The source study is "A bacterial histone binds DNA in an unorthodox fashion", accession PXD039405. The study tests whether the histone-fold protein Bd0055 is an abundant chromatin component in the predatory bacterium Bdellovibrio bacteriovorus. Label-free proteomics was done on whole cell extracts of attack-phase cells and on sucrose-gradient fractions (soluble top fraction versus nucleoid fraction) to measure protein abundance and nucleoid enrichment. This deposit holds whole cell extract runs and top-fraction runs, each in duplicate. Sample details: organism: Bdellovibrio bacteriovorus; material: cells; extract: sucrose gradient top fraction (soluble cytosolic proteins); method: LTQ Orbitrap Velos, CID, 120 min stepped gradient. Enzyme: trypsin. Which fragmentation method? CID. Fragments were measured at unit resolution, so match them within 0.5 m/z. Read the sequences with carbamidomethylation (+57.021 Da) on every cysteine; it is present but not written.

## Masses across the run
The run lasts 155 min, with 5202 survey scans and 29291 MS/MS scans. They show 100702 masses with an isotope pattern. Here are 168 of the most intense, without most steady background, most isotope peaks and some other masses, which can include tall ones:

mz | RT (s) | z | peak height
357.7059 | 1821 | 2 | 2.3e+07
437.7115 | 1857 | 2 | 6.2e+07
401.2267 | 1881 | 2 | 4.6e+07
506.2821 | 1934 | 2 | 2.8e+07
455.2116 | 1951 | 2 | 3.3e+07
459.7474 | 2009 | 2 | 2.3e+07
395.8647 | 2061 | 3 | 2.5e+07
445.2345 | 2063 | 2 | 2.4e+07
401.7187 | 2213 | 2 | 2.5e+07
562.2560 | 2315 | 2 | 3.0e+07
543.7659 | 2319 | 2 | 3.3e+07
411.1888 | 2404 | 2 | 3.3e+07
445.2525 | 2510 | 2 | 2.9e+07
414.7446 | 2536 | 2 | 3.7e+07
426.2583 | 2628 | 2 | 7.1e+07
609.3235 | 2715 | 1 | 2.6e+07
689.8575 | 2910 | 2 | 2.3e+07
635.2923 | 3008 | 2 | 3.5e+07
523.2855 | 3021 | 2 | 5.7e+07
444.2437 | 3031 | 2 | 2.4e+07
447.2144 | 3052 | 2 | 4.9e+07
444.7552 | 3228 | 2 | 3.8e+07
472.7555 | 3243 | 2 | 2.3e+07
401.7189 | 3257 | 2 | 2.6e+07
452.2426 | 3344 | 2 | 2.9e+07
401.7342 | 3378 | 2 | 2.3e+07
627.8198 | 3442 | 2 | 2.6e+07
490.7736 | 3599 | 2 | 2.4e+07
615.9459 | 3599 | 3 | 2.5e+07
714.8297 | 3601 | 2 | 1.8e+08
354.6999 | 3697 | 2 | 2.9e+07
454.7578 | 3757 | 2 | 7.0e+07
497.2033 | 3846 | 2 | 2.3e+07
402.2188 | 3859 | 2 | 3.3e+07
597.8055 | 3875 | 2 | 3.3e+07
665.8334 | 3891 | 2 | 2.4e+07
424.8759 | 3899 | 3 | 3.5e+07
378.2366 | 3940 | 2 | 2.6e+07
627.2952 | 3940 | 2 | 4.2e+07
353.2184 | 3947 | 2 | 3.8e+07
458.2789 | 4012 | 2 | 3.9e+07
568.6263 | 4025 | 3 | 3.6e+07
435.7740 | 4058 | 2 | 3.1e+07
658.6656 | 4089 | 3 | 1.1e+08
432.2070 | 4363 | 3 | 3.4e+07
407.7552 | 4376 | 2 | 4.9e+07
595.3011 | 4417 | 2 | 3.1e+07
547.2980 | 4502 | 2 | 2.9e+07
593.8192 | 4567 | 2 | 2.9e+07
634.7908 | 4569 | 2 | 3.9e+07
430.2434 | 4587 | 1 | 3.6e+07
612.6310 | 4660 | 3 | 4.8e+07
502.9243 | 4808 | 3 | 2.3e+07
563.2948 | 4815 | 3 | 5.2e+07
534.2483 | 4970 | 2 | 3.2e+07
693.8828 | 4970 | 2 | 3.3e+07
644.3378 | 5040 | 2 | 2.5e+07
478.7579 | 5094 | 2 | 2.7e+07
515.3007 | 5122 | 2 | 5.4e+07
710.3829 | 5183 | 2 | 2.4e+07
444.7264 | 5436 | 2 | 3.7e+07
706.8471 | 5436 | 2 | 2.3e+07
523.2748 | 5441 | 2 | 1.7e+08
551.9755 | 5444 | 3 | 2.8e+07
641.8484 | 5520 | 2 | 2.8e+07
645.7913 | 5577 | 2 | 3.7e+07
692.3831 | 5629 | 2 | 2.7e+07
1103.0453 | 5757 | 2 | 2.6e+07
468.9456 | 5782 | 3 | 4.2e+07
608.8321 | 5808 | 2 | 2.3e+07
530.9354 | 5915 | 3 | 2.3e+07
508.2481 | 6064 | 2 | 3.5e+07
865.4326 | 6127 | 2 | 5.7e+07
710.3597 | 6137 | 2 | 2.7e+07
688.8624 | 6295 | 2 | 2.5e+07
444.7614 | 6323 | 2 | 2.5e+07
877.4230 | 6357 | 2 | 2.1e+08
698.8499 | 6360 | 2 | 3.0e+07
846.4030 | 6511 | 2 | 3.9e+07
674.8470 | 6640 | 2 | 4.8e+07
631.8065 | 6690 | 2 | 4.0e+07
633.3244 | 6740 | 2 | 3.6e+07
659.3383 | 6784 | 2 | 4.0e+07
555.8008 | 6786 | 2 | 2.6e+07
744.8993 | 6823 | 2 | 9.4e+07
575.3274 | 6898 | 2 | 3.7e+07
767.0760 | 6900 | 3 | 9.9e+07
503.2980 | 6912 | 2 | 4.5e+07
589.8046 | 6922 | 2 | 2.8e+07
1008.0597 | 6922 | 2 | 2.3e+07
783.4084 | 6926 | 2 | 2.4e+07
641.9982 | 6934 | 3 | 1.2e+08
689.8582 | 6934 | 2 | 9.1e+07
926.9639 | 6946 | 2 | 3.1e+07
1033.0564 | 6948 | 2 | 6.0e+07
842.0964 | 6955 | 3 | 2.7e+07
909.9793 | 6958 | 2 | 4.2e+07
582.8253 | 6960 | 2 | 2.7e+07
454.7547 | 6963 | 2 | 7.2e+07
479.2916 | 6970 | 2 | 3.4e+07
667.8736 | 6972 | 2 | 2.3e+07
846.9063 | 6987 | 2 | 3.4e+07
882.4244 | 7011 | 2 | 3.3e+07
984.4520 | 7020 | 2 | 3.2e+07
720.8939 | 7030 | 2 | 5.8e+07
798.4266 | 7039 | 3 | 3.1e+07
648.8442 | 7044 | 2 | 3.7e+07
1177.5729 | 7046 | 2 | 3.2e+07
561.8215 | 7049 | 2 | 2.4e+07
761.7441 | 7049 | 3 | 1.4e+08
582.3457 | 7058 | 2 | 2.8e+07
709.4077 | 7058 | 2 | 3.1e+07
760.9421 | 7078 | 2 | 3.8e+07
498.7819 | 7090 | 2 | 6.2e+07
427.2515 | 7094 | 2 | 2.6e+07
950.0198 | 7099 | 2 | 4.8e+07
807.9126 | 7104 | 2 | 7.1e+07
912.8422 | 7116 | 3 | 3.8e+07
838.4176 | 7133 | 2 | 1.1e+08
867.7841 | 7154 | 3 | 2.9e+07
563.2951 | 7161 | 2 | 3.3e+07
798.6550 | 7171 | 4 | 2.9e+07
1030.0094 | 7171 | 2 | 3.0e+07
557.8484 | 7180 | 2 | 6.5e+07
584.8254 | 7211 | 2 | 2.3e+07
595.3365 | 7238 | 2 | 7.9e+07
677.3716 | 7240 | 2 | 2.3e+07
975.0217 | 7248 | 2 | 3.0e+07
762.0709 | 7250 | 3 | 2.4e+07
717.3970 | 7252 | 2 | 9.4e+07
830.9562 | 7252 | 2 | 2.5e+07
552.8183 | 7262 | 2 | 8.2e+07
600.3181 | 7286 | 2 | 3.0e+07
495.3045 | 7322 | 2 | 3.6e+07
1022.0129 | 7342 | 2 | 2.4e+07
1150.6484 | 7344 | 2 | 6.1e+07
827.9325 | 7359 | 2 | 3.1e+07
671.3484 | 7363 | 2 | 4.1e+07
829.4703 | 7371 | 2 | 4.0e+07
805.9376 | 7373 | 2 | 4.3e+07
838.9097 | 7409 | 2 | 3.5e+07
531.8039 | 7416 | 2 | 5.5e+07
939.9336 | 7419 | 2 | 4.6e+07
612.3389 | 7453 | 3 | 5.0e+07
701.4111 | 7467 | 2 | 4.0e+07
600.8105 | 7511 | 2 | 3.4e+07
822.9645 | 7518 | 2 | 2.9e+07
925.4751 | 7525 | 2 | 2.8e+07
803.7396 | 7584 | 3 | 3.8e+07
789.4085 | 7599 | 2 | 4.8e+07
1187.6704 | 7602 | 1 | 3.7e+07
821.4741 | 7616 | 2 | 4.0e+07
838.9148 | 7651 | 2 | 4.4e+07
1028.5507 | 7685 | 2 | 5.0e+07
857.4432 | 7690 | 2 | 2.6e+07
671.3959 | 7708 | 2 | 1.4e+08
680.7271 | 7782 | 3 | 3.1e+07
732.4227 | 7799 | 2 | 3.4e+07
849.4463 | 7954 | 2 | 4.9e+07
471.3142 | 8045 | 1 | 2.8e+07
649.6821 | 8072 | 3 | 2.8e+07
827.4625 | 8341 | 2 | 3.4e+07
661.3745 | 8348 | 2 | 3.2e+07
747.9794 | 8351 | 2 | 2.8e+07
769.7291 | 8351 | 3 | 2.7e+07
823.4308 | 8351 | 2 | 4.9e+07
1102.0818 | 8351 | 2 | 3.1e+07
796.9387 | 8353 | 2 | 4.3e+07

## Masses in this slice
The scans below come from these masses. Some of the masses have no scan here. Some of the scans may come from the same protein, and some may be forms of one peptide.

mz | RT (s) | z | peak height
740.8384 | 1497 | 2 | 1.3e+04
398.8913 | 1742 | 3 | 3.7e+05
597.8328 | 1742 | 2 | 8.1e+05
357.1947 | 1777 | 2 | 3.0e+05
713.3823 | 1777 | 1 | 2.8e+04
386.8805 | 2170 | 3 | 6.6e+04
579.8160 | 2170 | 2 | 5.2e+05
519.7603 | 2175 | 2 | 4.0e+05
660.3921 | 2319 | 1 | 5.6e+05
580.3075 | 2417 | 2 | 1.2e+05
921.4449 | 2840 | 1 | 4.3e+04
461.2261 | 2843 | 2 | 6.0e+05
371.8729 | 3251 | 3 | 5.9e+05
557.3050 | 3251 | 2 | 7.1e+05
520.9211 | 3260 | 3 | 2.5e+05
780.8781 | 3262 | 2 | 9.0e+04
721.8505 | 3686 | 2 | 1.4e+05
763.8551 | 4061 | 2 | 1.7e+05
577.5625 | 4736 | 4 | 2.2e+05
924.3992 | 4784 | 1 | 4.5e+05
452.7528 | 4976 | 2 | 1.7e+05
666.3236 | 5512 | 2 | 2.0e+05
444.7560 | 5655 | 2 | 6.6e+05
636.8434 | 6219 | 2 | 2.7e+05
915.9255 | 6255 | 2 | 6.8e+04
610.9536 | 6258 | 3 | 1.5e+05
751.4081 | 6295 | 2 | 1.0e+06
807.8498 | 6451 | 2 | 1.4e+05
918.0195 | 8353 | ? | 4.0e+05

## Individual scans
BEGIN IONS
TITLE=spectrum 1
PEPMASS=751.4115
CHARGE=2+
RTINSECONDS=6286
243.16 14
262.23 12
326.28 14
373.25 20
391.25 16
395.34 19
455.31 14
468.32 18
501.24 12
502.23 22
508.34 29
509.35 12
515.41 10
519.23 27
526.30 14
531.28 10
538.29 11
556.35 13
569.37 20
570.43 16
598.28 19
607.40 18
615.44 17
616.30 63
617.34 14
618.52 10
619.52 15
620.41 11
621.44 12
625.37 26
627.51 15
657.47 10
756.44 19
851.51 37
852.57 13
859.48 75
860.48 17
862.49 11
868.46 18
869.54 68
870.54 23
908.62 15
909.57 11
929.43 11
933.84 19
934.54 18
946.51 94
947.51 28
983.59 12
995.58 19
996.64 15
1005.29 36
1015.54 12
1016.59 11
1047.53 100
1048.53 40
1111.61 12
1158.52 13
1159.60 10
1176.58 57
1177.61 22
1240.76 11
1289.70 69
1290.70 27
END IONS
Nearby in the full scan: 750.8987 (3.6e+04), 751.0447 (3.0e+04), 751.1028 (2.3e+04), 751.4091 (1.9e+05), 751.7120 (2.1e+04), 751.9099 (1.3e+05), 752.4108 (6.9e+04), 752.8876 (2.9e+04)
Best match: VIIETSLLNQEDK, near certain
From: Deoxyribose-phosphate aldolase (deoC, Q6MGR8)
Peak identities:
- y2, 262.23
- y3, 391.25
- y4, 519.23
- y7, 859.48
- y8, 946.51
- y9, 1047.53
- y10, 1176.58
- y11, 1289.70
- b3, 326.28
- b4, 455.31
- b5, 556.35
- b7, 756.44
- b8, 869.54
- b9, 983.59
- b10, 1111.61
- b11, 1240.76
- y4-H2O, 501.24
- y4-NH3, 502.23
- y5-NH3, 616.30
- y8-NH3, 929.43
- y10-H2O, 1158.52
- b5-H2O, 538.29
- b6-H2O, 625.37
- b8-H2O, 851.51
- y5-NH3 isotope, 617.34
- b8-H2O isotope, 852.57
- y7 isotope, 860.48
- b8 isotope, 870.54
- y8 isotope, 947.51
- y9 isotope, 1048.53
- y10 isotope, 1177.61
- y11 isotope, 1290.70

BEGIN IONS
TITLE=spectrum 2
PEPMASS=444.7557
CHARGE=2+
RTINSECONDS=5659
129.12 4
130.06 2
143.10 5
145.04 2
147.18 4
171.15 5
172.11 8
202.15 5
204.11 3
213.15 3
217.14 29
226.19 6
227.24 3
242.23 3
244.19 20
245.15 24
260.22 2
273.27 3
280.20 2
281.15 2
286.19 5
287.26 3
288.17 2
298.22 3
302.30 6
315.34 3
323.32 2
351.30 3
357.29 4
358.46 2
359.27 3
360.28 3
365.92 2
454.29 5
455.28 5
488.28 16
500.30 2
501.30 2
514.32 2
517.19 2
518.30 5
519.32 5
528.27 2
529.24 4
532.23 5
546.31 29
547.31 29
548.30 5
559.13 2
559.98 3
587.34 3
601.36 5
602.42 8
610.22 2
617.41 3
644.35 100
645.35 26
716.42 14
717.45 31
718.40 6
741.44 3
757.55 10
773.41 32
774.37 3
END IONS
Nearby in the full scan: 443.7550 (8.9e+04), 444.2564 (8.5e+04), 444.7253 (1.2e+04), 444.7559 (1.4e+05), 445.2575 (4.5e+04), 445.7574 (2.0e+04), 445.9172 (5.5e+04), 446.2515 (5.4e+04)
Best match: MIGVMIKP, near certain
From: Peptidase C39-like domain-containing protein (Bd1053, Q6MP16)
Peak identities:
- y2, 244.19
- y3, 357.29
- y4, 488.28
- y5, 587.34
- y6, 644.35
- y7, 757.55
- b2, 245.15
- b3, 302.30
- b5, 532.23
- b6, 645.35
- b7, 773.41
- y2-H2O, 226.19
- b5-H2O, 514.32
- a2, 217.14
- b7 isotope, 774.37

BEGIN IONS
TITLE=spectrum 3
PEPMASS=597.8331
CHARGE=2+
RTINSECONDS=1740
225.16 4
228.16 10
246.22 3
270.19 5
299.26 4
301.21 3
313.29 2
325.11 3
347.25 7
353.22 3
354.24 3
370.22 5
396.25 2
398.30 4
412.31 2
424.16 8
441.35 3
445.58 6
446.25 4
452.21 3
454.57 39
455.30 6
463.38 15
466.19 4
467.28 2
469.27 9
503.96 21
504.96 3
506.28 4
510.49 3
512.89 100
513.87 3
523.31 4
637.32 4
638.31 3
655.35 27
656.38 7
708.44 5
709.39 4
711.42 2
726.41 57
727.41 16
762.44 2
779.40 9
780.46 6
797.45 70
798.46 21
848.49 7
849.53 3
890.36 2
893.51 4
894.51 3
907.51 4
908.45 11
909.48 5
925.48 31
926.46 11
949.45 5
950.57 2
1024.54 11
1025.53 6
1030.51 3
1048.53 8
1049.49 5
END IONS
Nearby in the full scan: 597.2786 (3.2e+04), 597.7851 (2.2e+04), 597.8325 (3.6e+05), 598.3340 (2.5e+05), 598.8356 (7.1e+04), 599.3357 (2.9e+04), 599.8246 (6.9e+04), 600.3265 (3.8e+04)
Best match: AVVQAANGHTVK, near certain
From: Deoxyribose-phosphate aldolase (deoC, Q6MGR8)
Peak identities:
- y2, 246.22
- y3, 347.25
- y6, 655.35
- y7, 726.41
- y8, 797.45
- y9, 925.48
- y9^2, 463.38
- y10, 1024.54
- y10^2, 512.89
- b3, 270.19
- b4, 398.30
- b5, 469.27
- b8, 711.42
- b9, 848.49
- b10, 949.45
- b11, 1048.53
- y2-H2O, 228.16
- y7-H2O, 708.44
- y8-H2O, 779.40
- y9-H2O, 907.51
- y9-NH3, 908.45
- y10-H2O^2, 503.96
- b5-NH3, 452.21
- b11-H2O, 1030.51
- a4, 370.22
- a5, 441.35
- y6 isotope, 656.38
- y7 isotope, 727.41
- y8 isotope, 798.46
- b9 isotope, 849.53
- y9-NH3 isotope, 909.48
- y9 isotope, 926.46
- b10 isotope, 950.57
- y10 isotope, 1025.53
- b11 isotope, 1049.49

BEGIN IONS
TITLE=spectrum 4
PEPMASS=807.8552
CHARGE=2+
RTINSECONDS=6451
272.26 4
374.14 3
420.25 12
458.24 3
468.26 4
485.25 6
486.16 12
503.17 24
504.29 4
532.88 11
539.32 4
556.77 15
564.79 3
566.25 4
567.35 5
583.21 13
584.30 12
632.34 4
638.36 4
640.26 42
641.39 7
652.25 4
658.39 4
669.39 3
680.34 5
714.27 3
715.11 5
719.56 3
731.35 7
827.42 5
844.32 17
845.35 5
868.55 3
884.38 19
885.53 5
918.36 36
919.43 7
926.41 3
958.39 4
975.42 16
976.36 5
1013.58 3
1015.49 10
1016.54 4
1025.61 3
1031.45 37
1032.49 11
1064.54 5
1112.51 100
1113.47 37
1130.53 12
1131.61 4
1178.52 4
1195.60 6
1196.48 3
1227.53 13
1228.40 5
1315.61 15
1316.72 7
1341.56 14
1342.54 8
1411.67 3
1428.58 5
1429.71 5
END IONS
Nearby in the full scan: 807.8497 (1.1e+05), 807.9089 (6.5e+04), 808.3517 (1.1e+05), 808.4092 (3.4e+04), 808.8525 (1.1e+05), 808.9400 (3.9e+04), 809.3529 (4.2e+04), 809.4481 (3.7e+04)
Best match: WSNDPMIMGYSEGK, very likely
From: Peptidase C39-like domain-containing protein (Bd1053, Q6MP16)
Peak identities:
- y4, 420.25
- y6, 640.26
- y8, 884.38
- y9, 1015.49
- y10, 1112.51
- y10^2, 556.77
- y11, 1227.53
- y12, 1341.56
- y13, 1428.58
- b4, 503.17
- b6, 731.35
- b7, 844.32
- b8, 975.42
- b10, 1195.60
- y5-NH3, 566.25
- b4-H2O, 485.25
- b4-NH3, 486.16
- b6-NH3, 714.27
- b7-NH3, 827.42
- b8-NH3, 958.39
- b10-NH3, 1178.52
- b5-NH3 or y5, 583.21
- b4 isotope, 504.29
- y6 isotope, 641.39
- b7 isotope, 845.35
- y8 isotope, 885.53
- b8 isotope, 976.36
- y9 isotope, 1016.54
- y10 isotope, 1113.47
- b10 isotope, 1196.48
- y11 isotope, 1228.40
- y12 isotope, 1342.54
- y13 isotope, 1429.71

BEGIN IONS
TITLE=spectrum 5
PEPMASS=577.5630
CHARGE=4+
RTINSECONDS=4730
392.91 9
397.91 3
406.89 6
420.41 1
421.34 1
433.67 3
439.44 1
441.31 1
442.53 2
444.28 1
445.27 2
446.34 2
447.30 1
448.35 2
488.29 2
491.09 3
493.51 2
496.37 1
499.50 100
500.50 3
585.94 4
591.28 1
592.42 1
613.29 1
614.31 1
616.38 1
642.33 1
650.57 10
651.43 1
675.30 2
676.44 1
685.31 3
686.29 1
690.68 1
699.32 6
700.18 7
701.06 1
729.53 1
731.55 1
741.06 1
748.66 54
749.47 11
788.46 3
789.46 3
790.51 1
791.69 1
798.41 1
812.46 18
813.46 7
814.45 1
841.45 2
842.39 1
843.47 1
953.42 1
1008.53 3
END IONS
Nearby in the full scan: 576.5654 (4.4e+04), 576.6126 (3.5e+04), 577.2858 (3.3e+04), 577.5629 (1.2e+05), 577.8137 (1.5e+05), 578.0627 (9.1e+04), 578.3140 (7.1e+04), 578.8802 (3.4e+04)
Best match: AIRDGEGLPVEGTEARPTLPTK, very likely
From: Peptidase C39-like domain-containing protein (Bd1053, Q6MP16)
Peak identities:
- y8^2, 442.53
- y11^2, 585.94
- y12^2, 650.57
- y13^2, 700.18
- y14^3, 499.50
- b7, 699.32
- b10, 1008.53
- y14^2 or b15^2, 748.66
- y7 or b8, 812.46

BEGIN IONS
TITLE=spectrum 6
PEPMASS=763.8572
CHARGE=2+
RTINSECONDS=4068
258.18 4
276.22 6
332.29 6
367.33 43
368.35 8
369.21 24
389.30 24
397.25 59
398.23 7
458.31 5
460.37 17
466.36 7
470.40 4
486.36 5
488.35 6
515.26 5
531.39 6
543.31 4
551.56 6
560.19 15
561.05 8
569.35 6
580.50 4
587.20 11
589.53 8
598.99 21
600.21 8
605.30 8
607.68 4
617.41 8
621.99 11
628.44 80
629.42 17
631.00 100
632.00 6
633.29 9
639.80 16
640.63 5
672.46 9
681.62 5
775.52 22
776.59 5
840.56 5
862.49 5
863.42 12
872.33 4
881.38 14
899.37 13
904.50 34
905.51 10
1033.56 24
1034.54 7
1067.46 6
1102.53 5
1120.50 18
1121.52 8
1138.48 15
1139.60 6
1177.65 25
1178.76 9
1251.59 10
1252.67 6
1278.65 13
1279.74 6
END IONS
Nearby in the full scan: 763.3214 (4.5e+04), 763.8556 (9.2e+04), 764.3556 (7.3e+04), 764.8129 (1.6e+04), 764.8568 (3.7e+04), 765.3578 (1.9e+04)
Best match: FTTGSEEM(+15.99)PAALEK, near certain
From: JmjC domain-containing protein (yxbC, Q6MH74)
Peak identities:
- y2, 276.22
- y3, 389.30
- y4, 460.37
- y5, 531.39
- y6, 628.44
- y7, 775.52
- y8, 904.50
- y9, 1033.56
- y11, 1177.65
- y11^2, 589.53
- y12, 1278.65
- y12^2, 639.80
- b8, 899.37
- b10, 1067.46
- b11, 1138.48
- b12, 1251.59
- y2-H2O, 258.18
- y10-H2O, 1102.53
- y12-H2O^2, 631.00
- b3-H2O, 332.29
- b6-H2O, 605.30
- b8-H2O, 881.38
- a5, 466.36
- y10 or b11-H2O, 1120.50
- y6 isotope, 629.42
- y7 isotope, 776.59
- y8 isotope, 905.51
- y9 isotope, 1034.54
- b11 isotope, 1139.60
- y11 isotope, 1178.76
- b12 isotope, 1252.67
- y12 isotope, 1279.74

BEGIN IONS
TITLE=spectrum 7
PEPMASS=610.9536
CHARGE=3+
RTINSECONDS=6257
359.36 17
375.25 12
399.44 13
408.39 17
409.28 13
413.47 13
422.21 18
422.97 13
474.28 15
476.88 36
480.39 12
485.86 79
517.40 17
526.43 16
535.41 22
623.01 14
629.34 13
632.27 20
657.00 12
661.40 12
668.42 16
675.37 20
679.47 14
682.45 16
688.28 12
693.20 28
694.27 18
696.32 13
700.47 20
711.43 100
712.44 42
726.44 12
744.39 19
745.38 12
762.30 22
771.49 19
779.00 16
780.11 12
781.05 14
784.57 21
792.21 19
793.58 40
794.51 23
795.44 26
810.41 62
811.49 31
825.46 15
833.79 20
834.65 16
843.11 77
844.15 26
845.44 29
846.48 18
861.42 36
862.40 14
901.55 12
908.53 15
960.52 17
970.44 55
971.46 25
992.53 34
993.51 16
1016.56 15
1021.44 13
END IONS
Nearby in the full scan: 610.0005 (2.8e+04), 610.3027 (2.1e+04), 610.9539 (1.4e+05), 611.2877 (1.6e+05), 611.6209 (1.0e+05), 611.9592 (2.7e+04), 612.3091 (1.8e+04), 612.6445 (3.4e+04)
Best match: EHNFFSVCVNTSYVK, near certain
From: Deoxyribose-phosphate aldolase (deoC, Q6MGR8)
Peak identities:
- y3, 409.28
- y6, 711.43
- y7, 810.41
- y8, 970.44
- y8^2, 485.86
- y9^2, 535.41
- b5, 675.37
- b6, 762.30
- b7, 861.42
- b8, 1021.44
- b11^2, 668.42
- b13^2, 793.58
- b14^2, 843.11
- y6 isotope, 712.44
- y7 isotope, 811.49
- b7 isotope, 862.40
- y8 isotope, 971.46

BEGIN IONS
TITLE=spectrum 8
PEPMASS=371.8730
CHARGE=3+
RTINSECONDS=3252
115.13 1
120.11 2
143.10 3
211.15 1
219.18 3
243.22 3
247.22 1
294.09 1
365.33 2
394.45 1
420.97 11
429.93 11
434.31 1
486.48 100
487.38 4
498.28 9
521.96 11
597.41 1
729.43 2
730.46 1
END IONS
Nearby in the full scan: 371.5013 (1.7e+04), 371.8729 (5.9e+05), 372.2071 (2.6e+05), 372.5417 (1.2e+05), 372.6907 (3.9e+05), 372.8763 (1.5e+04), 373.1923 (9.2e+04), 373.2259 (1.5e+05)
Best match: AALEAGAHFVK, near certain
From: Deoxyribose-phosphate aldolase (deoC, Q6MGR8)
Peak identities:
- y7, 729.43
- y7^2, 365.33
- y8^2, 429.93
- y9^2, 486.48
- y10^2, 521.96
- b2, 143.10
- y8-H2O^2, 420.97
- immonium F, 120.11
- y7 isotope, 730.46

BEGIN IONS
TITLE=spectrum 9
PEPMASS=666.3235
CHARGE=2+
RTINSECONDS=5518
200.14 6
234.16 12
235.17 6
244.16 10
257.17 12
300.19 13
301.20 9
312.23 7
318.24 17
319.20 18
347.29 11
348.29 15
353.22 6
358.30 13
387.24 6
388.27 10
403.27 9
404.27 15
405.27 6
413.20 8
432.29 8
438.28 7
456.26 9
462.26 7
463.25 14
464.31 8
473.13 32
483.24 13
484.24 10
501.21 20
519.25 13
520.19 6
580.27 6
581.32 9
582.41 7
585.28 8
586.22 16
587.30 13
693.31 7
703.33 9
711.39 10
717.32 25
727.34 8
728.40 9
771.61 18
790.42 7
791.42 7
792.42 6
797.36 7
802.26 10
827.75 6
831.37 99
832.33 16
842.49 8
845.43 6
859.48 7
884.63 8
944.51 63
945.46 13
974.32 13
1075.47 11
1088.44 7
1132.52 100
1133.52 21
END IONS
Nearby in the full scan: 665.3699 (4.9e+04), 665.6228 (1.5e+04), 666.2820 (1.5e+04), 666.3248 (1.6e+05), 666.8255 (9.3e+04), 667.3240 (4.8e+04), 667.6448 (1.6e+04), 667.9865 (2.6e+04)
Best match: AQGMINLMDNPK, near certain
From: Peptidase C39-like domain-containing protein (Bd1053, Q6MP16)
Peak identities:
- y2, 244.16
- y3, 358.30
- y4, 473.13
- y6, 717.32
- y7, 831.37
- y8, 944.51
- y9, 1075.47
- y10, 1132.52
- b2, 200.14
- b3, 257.17
- b4, 388.27
- b5, 501.21
- b7, 728.40
- b8, 859.48
- b9, 974.32
- b10, 1088.44
- y4-NH3, 456.26
- y5-H2O, 586.22
- b5-H2O, 483.24
- b7-NH3, 711.39
- b8-NH3, 842.49
- y7 isotope, 832.33
- y8 isotope, 945.46
- y10 isotope, 1133.52

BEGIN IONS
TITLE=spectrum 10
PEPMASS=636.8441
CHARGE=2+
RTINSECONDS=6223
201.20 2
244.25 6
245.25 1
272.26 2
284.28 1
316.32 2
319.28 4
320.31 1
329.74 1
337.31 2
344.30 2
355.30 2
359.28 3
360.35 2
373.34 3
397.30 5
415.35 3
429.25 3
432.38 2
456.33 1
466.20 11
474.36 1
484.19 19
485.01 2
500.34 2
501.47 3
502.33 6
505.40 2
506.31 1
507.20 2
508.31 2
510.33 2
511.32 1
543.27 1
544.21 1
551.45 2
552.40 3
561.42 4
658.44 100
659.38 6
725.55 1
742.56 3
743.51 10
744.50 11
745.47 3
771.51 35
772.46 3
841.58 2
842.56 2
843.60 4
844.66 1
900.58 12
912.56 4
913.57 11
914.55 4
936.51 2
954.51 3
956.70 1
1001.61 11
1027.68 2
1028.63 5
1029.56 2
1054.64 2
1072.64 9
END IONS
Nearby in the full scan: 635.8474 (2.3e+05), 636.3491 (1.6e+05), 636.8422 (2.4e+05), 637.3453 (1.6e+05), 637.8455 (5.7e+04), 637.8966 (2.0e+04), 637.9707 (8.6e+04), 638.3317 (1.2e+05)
Best match: SLATELPEISGR, near certain
From: JmjC domain-containing protein (yxbC, Q6MH74)
Peak identities:
- y3, 319.28
- y4, 432.38
- y5, 561.42
- y6, 658.44
- y7, 771.51
- y8, 900.58
- y9, 1001.61
- y9^2, 501.47
- y10, 1072.64
- b4, 373.34
- b5, 502.33
- b9, 954.51
- y4-NH3, 415.35
- y10-H2O, 1054.64
- b5-H2O, 484.19
- a3, 244.25
- b5-H2O isotope, 485.01
- y6 isotope, 659.38
- y7 isotope, 772.46

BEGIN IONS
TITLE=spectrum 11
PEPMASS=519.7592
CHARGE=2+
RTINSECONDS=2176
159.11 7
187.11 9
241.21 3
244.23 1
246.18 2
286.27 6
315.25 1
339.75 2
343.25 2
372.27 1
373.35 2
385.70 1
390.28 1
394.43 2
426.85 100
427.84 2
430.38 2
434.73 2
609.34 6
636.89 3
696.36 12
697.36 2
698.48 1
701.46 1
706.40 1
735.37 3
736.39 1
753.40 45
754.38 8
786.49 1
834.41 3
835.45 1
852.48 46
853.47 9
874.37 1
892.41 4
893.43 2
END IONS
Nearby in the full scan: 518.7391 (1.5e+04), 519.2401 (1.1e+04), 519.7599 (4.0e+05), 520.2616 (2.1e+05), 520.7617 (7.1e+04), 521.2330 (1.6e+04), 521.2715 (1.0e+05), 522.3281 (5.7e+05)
Best match: SVVGSSM(+15.99)EVK, near certain
From: Deoxyribose-phosphate aldolase (deoC, Q6MGR8)
Peak identities:
- y2, 246.18
- y5, 609.34
- y6, 696.36
- y7, 753.40
- y8, 852.48
- y8^2, 426.85
- b2, 187.11
- b3, 286.27
- b5, 430.38
- b9, 892.41
- y6-H2O^2, 339.75
- y7-H2O, 735.37
- y8-H2O, 834.41
- a2, 159.11
- y6 isotope, 697.36
- y7 isotope, 754.38
- y8 isotope, 853.47
- b9 isotope, 893.43

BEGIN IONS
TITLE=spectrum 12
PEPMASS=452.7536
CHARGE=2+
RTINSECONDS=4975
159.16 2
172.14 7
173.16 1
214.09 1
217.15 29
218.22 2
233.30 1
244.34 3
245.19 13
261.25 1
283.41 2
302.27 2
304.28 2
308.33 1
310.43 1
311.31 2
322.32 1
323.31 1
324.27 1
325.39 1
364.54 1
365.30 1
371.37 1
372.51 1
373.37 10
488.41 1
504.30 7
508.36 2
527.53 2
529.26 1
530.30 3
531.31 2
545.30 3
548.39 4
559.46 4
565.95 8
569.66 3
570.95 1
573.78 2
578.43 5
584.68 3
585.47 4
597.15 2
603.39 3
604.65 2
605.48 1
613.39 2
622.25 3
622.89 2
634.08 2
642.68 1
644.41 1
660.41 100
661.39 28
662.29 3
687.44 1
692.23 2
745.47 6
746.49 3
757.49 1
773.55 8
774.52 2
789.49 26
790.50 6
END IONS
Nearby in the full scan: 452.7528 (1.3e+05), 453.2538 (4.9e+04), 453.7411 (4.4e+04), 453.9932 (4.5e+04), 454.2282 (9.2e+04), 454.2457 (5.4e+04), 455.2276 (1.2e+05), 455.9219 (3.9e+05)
Compared with scan 2, this peptide measures about 16.00 Da heavier. The peaks in common include scan 2's b2 and y2. Moved by the same mass: scan 2's b5 to 548.39, b6 to 661.39, b7 to 789.49, y4 to 504.30, y5 to 603.39.
Best match: MIGVM(+15.99)IKP, near certain
From: Peptidase C39-like domain-containing protein (Bd1053, Q6MP16)
Peak identities:
- y2, 244.34
- y4, 504.30
- y5, 603.39
- y6, 660.41
- y7, 773.55
- b2, 245.19
- b5, 548.39
- b6, 661.39
- b7, 789.49
- b5-H2O, 530.30
- a2, 217.15
- a4, 373.37
- b6 isotope, 662.29
- y7 isotope, 774.52
- b7 isotope, 790.50

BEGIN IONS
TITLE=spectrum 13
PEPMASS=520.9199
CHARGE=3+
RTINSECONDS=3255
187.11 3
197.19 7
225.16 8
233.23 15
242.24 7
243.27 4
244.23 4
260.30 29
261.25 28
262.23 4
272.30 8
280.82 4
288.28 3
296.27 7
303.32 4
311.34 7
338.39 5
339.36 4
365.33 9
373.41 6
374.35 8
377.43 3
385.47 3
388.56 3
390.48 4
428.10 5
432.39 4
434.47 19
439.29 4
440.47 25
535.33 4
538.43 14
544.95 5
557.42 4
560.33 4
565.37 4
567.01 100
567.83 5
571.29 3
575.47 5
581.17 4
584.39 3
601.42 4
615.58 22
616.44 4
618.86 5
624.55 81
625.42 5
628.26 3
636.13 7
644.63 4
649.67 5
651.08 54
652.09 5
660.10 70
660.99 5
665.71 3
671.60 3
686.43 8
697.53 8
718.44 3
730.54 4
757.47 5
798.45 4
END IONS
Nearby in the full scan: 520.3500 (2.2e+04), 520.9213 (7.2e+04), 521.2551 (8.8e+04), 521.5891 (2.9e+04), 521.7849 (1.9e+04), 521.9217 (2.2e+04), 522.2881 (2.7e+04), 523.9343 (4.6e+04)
Best match: ELADGLEGTDQERK, near certain
From: JmjC domain-containing protein (yxbC, Q6MH74)
Peak identities:
- y2, 303.32
- y3, 432.39
- y4, 560.33
- y9^2, 538.43
- y10^2, 567.01
- y11^2, 624.55
- y12^2, 660.10
- y12^3, 440.47
- y11-H2O^2, 615.58
- y12-H2O^2, 651.08
- b2-H2O, 225.16

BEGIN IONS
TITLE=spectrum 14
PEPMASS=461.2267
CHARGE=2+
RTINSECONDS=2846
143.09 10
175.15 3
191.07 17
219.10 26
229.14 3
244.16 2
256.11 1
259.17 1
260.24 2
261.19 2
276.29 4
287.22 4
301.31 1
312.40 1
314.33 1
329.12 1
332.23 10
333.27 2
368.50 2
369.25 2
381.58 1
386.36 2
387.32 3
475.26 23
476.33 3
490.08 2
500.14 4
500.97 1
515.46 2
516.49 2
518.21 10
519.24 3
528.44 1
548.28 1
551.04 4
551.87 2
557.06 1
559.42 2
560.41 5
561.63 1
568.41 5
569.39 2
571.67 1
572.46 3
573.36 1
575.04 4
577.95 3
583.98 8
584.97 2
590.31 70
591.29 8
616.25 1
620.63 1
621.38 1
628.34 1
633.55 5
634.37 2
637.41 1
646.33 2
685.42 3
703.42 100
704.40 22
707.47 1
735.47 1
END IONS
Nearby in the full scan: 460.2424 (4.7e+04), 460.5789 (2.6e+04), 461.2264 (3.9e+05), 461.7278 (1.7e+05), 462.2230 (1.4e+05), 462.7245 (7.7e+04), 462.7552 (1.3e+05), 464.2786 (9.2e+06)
Best match: SMIDAGATR, very likely; else AM(+15.99)IDAGATR, long shot
Another sequence also explains some of the peaks.
From: Deoxyribose-phosphate aldolase (deoC, Q6MGR8)
Peak identities for the leading candidate:
- y1, 175.15
- y2, 276.29
- y5, 475.26
- y6, 590.31
- y7, 703.42
- b2, 219.10
- b3, 332.23
- b5, 518.21
- y7-H2O, 685.42
- b5-H2O, 500.14
- a2, 191.07
- y5 isotope, 476.33
- b5-H2O isotope, 500.97
- b5 isotope, 519.24
- y6 isotope, 591.29
- y7 isotope, 704.40

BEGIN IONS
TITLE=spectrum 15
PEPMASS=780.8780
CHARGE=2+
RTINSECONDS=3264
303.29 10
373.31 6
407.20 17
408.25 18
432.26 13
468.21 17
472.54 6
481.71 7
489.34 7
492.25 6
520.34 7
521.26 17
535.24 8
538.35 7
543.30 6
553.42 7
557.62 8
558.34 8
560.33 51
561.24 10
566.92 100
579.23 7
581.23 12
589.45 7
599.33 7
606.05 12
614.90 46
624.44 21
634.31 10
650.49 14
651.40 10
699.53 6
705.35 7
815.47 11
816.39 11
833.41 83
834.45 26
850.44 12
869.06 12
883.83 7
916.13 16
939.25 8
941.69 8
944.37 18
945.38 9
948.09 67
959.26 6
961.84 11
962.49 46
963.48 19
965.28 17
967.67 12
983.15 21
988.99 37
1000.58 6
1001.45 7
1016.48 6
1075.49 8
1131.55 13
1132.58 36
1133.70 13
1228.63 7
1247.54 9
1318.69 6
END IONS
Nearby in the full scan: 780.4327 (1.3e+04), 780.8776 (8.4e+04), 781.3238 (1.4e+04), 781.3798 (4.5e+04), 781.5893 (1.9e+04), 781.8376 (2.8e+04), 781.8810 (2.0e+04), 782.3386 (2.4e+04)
The same neutral mass as scan 13, at another charge and at about the same time. Shared peaks include that scan's y2, y3, y4, y9^2, y10^2 and y11^2.
Best match: ELADGLEGTDQERK, near certain
From: JmjC domain-containing protein (yxbC, Q6MH74)
Peak identities:
- y2, 303.29
- y3, 432.26
- y4, 560.33
- y7, 833.41
- y8, 962.49
- y8^2, 481.71
- y9, 1075.49
- y9^2, 538.35
- y10, 1132.58
- y10^2, 566.92
- y11, 1247.54
- y11^2, 624.44
- y12, 1318.69
- b6, 599.33
- b10, 1001.45
- y4-NH3, 543.30
- y7-H2O, 815.47
- y7-NH3, 816.39
- y7-H2O^2, 408.25
- y8-H2O, 944.37
- b5-H2O, 468.21
- b6-H2O, 581.23
- y4 isotope, 561.24
- y7 isotope, 834.45
- y8-H2O isotope, 945.38
- y8 isotope, 963.48
- y10 isotope, 1133.70

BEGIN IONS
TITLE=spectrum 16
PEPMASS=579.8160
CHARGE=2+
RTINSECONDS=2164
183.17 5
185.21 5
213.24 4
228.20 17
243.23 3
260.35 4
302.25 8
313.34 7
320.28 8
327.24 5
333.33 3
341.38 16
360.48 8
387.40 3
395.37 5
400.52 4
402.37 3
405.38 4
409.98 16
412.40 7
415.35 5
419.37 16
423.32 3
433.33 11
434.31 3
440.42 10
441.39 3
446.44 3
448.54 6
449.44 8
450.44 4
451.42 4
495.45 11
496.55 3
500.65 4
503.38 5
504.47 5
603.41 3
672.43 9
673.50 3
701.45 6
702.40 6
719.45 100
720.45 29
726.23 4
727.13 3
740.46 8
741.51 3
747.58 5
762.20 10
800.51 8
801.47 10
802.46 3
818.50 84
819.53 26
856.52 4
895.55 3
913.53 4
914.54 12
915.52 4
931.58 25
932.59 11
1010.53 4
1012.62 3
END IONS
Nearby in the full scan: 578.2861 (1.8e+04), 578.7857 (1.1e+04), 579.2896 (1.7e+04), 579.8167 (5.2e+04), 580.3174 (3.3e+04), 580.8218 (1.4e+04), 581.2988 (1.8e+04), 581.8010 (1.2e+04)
Best match: GAVIVYHNGTK, near certain
From: Peptidase C39-like domain-containing protein (Bd1053, Q6MP16)
Peak identities:
- y4, 419.37
- y6, 719.45
- y6^2, 360.48
- y7, 818.50
- y7^2, 409.98
- y8, 931.58
- b3, 228.20
- b4, 341.38
- b5, 440.42
- b6, 603.41
- b7, 740.46
- y4-NH3, 402.37
- y6-H2O, 701.45
- y7-H2O, 800.51
- y7-NH3, 801.47
- y8-H2O, 913.53
- y8-NH3, 914.54
- a4, 313.34
- a5, 412.40
- b5 isotope, 441.39
- y6 isotope, 720.45
- b7 isotope, 741.51
- y7-NH3 isotope, 802.46
- y7 isotope, 819.53
- y8-NH3 isotope, 915.52
- y8 isotope, 932.59

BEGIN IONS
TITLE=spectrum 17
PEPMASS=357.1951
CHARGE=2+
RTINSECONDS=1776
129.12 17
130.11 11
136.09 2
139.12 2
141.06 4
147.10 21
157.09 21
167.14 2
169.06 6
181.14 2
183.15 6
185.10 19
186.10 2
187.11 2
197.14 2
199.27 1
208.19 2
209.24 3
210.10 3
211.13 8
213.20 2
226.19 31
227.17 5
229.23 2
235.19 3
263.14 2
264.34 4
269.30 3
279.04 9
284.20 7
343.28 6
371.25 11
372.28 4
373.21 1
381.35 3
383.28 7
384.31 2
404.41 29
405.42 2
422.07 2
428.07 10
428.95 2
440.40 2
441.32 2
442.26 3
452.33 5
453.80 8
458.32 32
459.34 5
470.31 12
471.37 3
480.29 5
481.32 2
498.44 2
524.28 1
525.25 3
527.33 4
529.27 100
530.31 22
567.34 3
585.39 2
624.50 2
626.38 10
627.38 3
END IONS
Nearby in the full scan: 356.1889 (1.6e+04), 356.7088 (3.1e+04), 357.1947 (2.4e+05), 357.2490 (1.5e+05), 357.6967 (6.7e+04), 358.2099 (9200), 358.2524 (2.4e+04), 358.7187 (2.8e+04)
Best match: SPADVPK, near certain
From: Peptidase C39-like domain-containing protein (Bd1053, Q6MP16)
Peak identities:
- y1, 147.10
- y3, 343.28
- y4, 458.32
- y5, 529.27
- y6, 626.38
- b2, 185.10
- b4, 371.25
- b5, 470.31
- b6, 567.34
- y1-H2O, 129.12
- y2-H2O, 226.19
- b5-H2O, 452.33
- a2, 157.09
- a5, 442.26
- y4 isotope, 459.34
- b5 isotope, 471.37
- y5 isotope, 530.31
- y6 isotope, 627.38

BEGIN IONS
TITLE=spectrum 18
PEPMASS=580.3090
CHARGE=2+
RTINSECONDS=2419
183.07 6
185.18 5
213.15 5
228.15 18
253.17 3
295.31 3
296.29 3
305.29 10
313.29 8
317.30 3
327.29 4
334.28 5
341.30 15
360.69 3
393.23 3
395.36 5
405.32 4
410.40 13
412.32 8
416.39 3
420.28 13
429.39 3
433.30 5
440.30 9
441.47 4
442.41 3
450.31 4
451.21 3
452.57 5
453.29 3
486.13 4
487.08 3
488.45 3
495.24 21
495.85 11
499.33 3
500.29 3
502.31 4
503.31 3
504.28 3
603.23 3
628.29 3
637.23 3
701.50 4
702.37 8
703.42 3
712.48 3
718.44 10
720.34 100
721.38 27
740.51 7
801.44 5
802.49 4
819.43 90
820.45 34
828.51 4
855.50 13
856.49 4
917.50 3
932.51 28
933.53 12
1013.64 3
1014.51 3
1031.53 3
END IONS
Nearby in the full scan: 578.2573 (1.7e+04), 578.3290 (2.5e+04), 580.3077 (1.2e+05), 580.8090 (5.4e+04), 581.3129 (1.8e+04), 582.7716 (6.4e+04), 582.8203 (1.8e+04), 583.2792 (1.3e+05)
Compared with scan 16, this peptide measures about 0.99 Da heavier. The peaks in common include that scan's b3, b4, b5, b7, y6^2 and y7^2.
Best match: GAVIVYHN(+0.98)GTK, near certain
From: Peptidase C39-like domain-containing protein (Bd1053, Q6MP16)
Peak identities:
- y3, 305.29
- y4, 420.28
- y6, 720.34
- y6^2, 360.69
- y7, 819.43
- y7^2, 410.40
- y8, 932.51
- y9, 1031.53
- b3, 228.15
- b4, 341.30
- b5, 440.30
- b7, 740.51
- b8, 855.50
- y6-H2O, 702.37
- y7-H2O, 801.44
- a4, 313.29
- a5, 412.32
- a7, 712.48
- y6 isotope, 721.38
- y7 isotope, 820.45
- b8 isotope, 856.49
- y8 isotope, 933.53

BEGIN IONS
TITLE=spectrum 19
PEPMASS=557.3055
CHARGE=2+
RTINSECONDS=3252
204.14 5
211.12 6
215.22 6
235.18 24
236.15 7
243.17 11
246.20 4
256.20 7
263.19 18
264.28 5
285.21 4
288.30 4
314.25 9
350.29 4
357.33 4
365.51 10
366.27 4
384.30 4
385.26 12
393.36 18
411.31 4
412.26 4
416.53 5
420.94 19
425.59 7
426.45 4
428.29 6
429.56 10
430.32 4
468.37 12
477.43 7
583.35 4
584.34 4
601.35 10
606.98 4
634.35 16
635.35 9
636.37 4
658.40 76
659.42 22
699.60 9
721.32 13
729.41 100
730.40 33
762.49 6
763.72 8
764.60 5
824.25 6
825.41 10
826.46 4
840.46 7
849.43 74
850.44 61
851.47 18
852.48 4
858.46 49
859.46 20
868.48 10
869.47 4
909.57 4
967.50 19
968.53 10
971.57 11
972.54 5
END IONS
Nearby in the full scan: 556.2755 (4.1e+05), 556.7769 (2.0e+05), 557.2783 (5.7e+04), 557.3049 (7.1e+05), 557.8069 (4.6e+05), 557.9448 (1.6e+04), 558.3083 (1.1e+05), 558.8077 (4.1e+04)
Best match: AALEAGAHFVK, near certain
From: Deoxyribose-phosphate aldolase (deoC, Q6MGR8)
Peak identities:
- y2, 246.20
- y3, 393.36
- y5, 601.35
- y6, 658.40
- y7, 729.41
- y7^2, 365.51
- y8, 858.46
- y9, 971.57
- b3, 256.20
- b4, 385.26
- b8, 721.32
- b9, 868.48
- b10, 967.50
- y5-H2O, 583.35
- y8-H2O^2, 420.94
- a4, 357.33
- a5, 428.29
- y6 isotope, 659.42
- y7 isotope, 730.40
- y8 isotope, 859.46
- b9 isotope, 869.47
- b10 isotope, 968.53
- y9 isotope, 972.54

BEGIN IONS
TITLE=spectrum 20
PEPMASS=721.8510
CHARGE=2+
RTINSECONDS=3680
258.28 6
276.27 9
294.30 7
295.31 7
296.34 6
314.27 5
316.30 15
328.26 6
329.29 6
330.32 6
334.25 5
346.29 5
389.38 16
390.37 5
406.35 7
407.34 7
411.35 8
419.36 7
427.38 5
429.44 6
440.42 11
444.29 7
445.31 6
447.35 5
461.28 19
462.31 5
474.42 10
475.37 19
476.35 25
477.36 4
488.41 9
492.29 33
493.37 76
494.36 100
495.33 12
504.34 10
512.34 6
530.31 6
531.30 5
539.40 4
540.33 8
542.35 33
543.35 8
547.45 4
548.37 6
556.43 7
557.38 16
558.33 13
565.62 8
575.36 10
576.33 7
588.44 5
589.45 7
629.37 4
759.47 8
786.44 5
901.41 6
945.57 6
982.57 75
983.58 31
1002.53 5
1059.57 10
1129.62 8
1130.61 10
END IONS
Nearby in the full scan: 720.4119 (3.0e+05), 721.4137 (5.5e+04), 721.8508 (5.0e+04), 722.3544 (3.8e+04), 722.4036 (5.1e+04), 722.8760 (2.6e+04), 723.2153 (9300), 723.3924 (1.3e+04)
Best match: ANQM(+15.99)PEVDPNLAK, near certain
From: Peptidase C39-like domain-containing protein (Bd1053, Q6MP16)
Peak identities:
- y4, 445.31
- y5, 542.35
- y9, 982.57
- y10, 1129.62
- y10^2, 565.62
- y11^2, 629.37
- b4, 461.28
- b5, 558.33
- b7, 786.44
- b8, 901.41
- y4-H2O, 427.38
- b4-NH3, 444.29
- b5-H2O, 540.33
- a5, 530.31
- b4 isotope, 462.31
- y5 isotope, 543.35
- y9 isotope, 983.58

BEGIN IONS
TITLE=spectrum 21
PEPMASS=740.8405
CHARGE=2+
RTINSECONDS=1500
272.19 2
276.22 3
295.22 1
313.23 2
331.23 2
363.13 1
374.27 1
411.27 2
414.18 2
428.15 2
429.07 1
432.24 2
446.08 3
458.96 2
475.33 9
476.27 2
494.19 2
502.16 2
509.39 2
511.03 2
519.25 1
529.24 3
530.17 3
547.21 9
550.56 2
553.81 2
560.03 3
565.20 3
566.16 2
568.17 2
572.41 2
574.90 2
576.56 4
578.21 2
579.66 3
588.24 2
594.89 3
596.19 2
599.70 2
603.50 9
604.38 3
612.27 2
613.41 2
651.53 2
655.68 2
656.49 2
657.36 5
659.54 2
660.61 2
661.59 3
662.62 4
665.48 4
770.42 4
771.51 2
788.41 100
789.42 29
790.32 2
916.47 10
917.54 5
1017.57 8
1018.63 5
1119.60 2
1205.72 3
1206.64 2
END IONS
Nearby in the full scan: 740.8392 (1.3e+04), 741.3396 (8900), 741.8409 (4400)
Best match: DCSTTKPSETAQR, near certain
From: Peptidase C39-like domain-containing protein (Bd1053, Q6MP16)
Peak identities:
- y3, 374.27
- y4, 475.33
- y5, 604.38
- y7, 788.41
- y8, 916.47
- y8^2, 458.96
- y9, 1017.57
- y9^2, 509.39
- y10^2, 560.03
- y11, 1205.72
- y11^2, 603.50
- b2, 276.22
- b5, 565.20
- y7-H2O, 770.42
- b4-H2O, 446.08
- b5-H2O, 547.21
- y4 isotope, 476.27
- y7-H2O isotope, 771.51
- y7 isotope, 789.42
- y8 isotope, 917.54
- y9 isotope, 1018.63
- y11 isotope, 1206.64

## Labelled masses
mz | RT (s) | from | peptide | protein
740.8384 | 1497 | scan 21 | DCSTTKPSETAQR | Peptidase C39-like domain-containing protein (Q6MP16)
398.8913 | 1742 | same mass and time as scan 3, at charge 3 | AVVQAANGHTVK | deoC
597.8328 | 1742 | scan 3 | AVVQAANGHTVK | deoC
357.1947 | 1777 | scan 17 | SPADVPK | Peptidase C39-like domain-containing protein (Q6MP16)
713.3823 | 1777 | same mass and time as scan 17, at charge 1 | SPADVPK | Peptidase C39-like domain-containing protein (Q6MP16)
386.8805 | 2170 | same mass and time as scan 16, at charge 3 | GAVIVYHNGTK | Peptidase C39-like domain-containing protein (Q6MP16)
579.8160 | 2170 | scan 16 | GAVIVYHNGTK | Peptidase C39-like domain-containing protein (Q6MP16)
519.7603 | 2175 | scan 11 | SVVGSSM(+15.99)EVK | deoC
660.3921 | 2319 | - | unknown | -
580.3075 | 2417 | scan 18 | GAVIVYHN(+0.98)GTK | Peptidase C39-like domain-containing protein (Q6MP16)
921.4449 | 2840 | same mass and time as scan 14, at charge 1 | SMIDAGATR | deoC
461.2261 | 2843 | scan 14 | SMIDAGATR | deoC
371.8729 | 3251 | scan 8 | AALEAGAHFVK | deoC
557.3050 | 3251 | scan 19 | AALEAGAHFVK | deoC
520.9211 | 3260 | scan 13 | ELADGLEGTDQERK | yxbC
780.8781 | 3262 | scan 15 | ELADGLEGTDQERK | yxbC
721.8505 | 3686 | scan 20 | ANQM(+15.99)PEVDPNLAK | Peptidase C39-like domain-containing protein (Q6MP16)
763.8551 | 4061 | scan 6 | FTTGSEEM(+15.99)PAALEK | yxbC
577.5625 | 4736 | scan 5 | AIRDGEGLPVEGTEARPTLPTK | Peptidase C39-like domain-containing protein (Q6MP16)
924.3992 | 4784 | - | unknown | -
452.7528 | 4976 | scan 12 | MIGVM(+15.99)IKP | Peptidase C39-like domain-containing protein (Q6MP16)
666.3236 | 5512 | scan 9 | AQGMINLMDNPK | Peptidase C39-like domain-containing protein (Q6MP16)
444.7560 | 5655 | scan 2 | MIGVMIKP | Peptidase C39-like domain-containing protein (Q6MP16)
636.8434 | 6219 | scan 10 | SLATELPEISGR | yxbC
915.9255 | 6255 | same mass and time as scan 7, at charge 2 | EHNFFSVCVNTSYVK | deoC
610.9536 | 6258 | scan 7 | EHNFFSVCVNTSYVK | deoC
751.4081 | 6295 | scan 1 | VIIETSLLNQEDK | deoC
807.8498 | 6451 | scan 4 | WSNDPMIMGYSEGK | Peptidase C39-like domain-containing protein (Q6MP16)
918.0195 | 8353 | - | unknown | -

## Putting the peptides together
- Scans 1, 3, 7, 8, 11, 14 and 19: 6 peptides of Deoxyribose-phosphate aldolase (deoC, Q6MGR8). These scans cover residues 30-44, 111-135, 141-151, 171-180 and 193-201 of its 220 residues.
- Scans 2, 4, 5, 9, 12, 16, 17, 18, 20 and 21: 8 peptides of Peptidase C39-like domain-containing protein (Bd1053, Q6MP16). These scans cover residues 131-152, 157-169, 186-198, 227-240, 293-304, 311-328 and 373-380 of its 380 residues.
- Scans 6, 10, 13 and 15: 3 peptides of JmjC domain-containing protein (yxbC, Q6MH74). These scans cover residues 176-189, 262-275 and 288-299 of its 308 residues.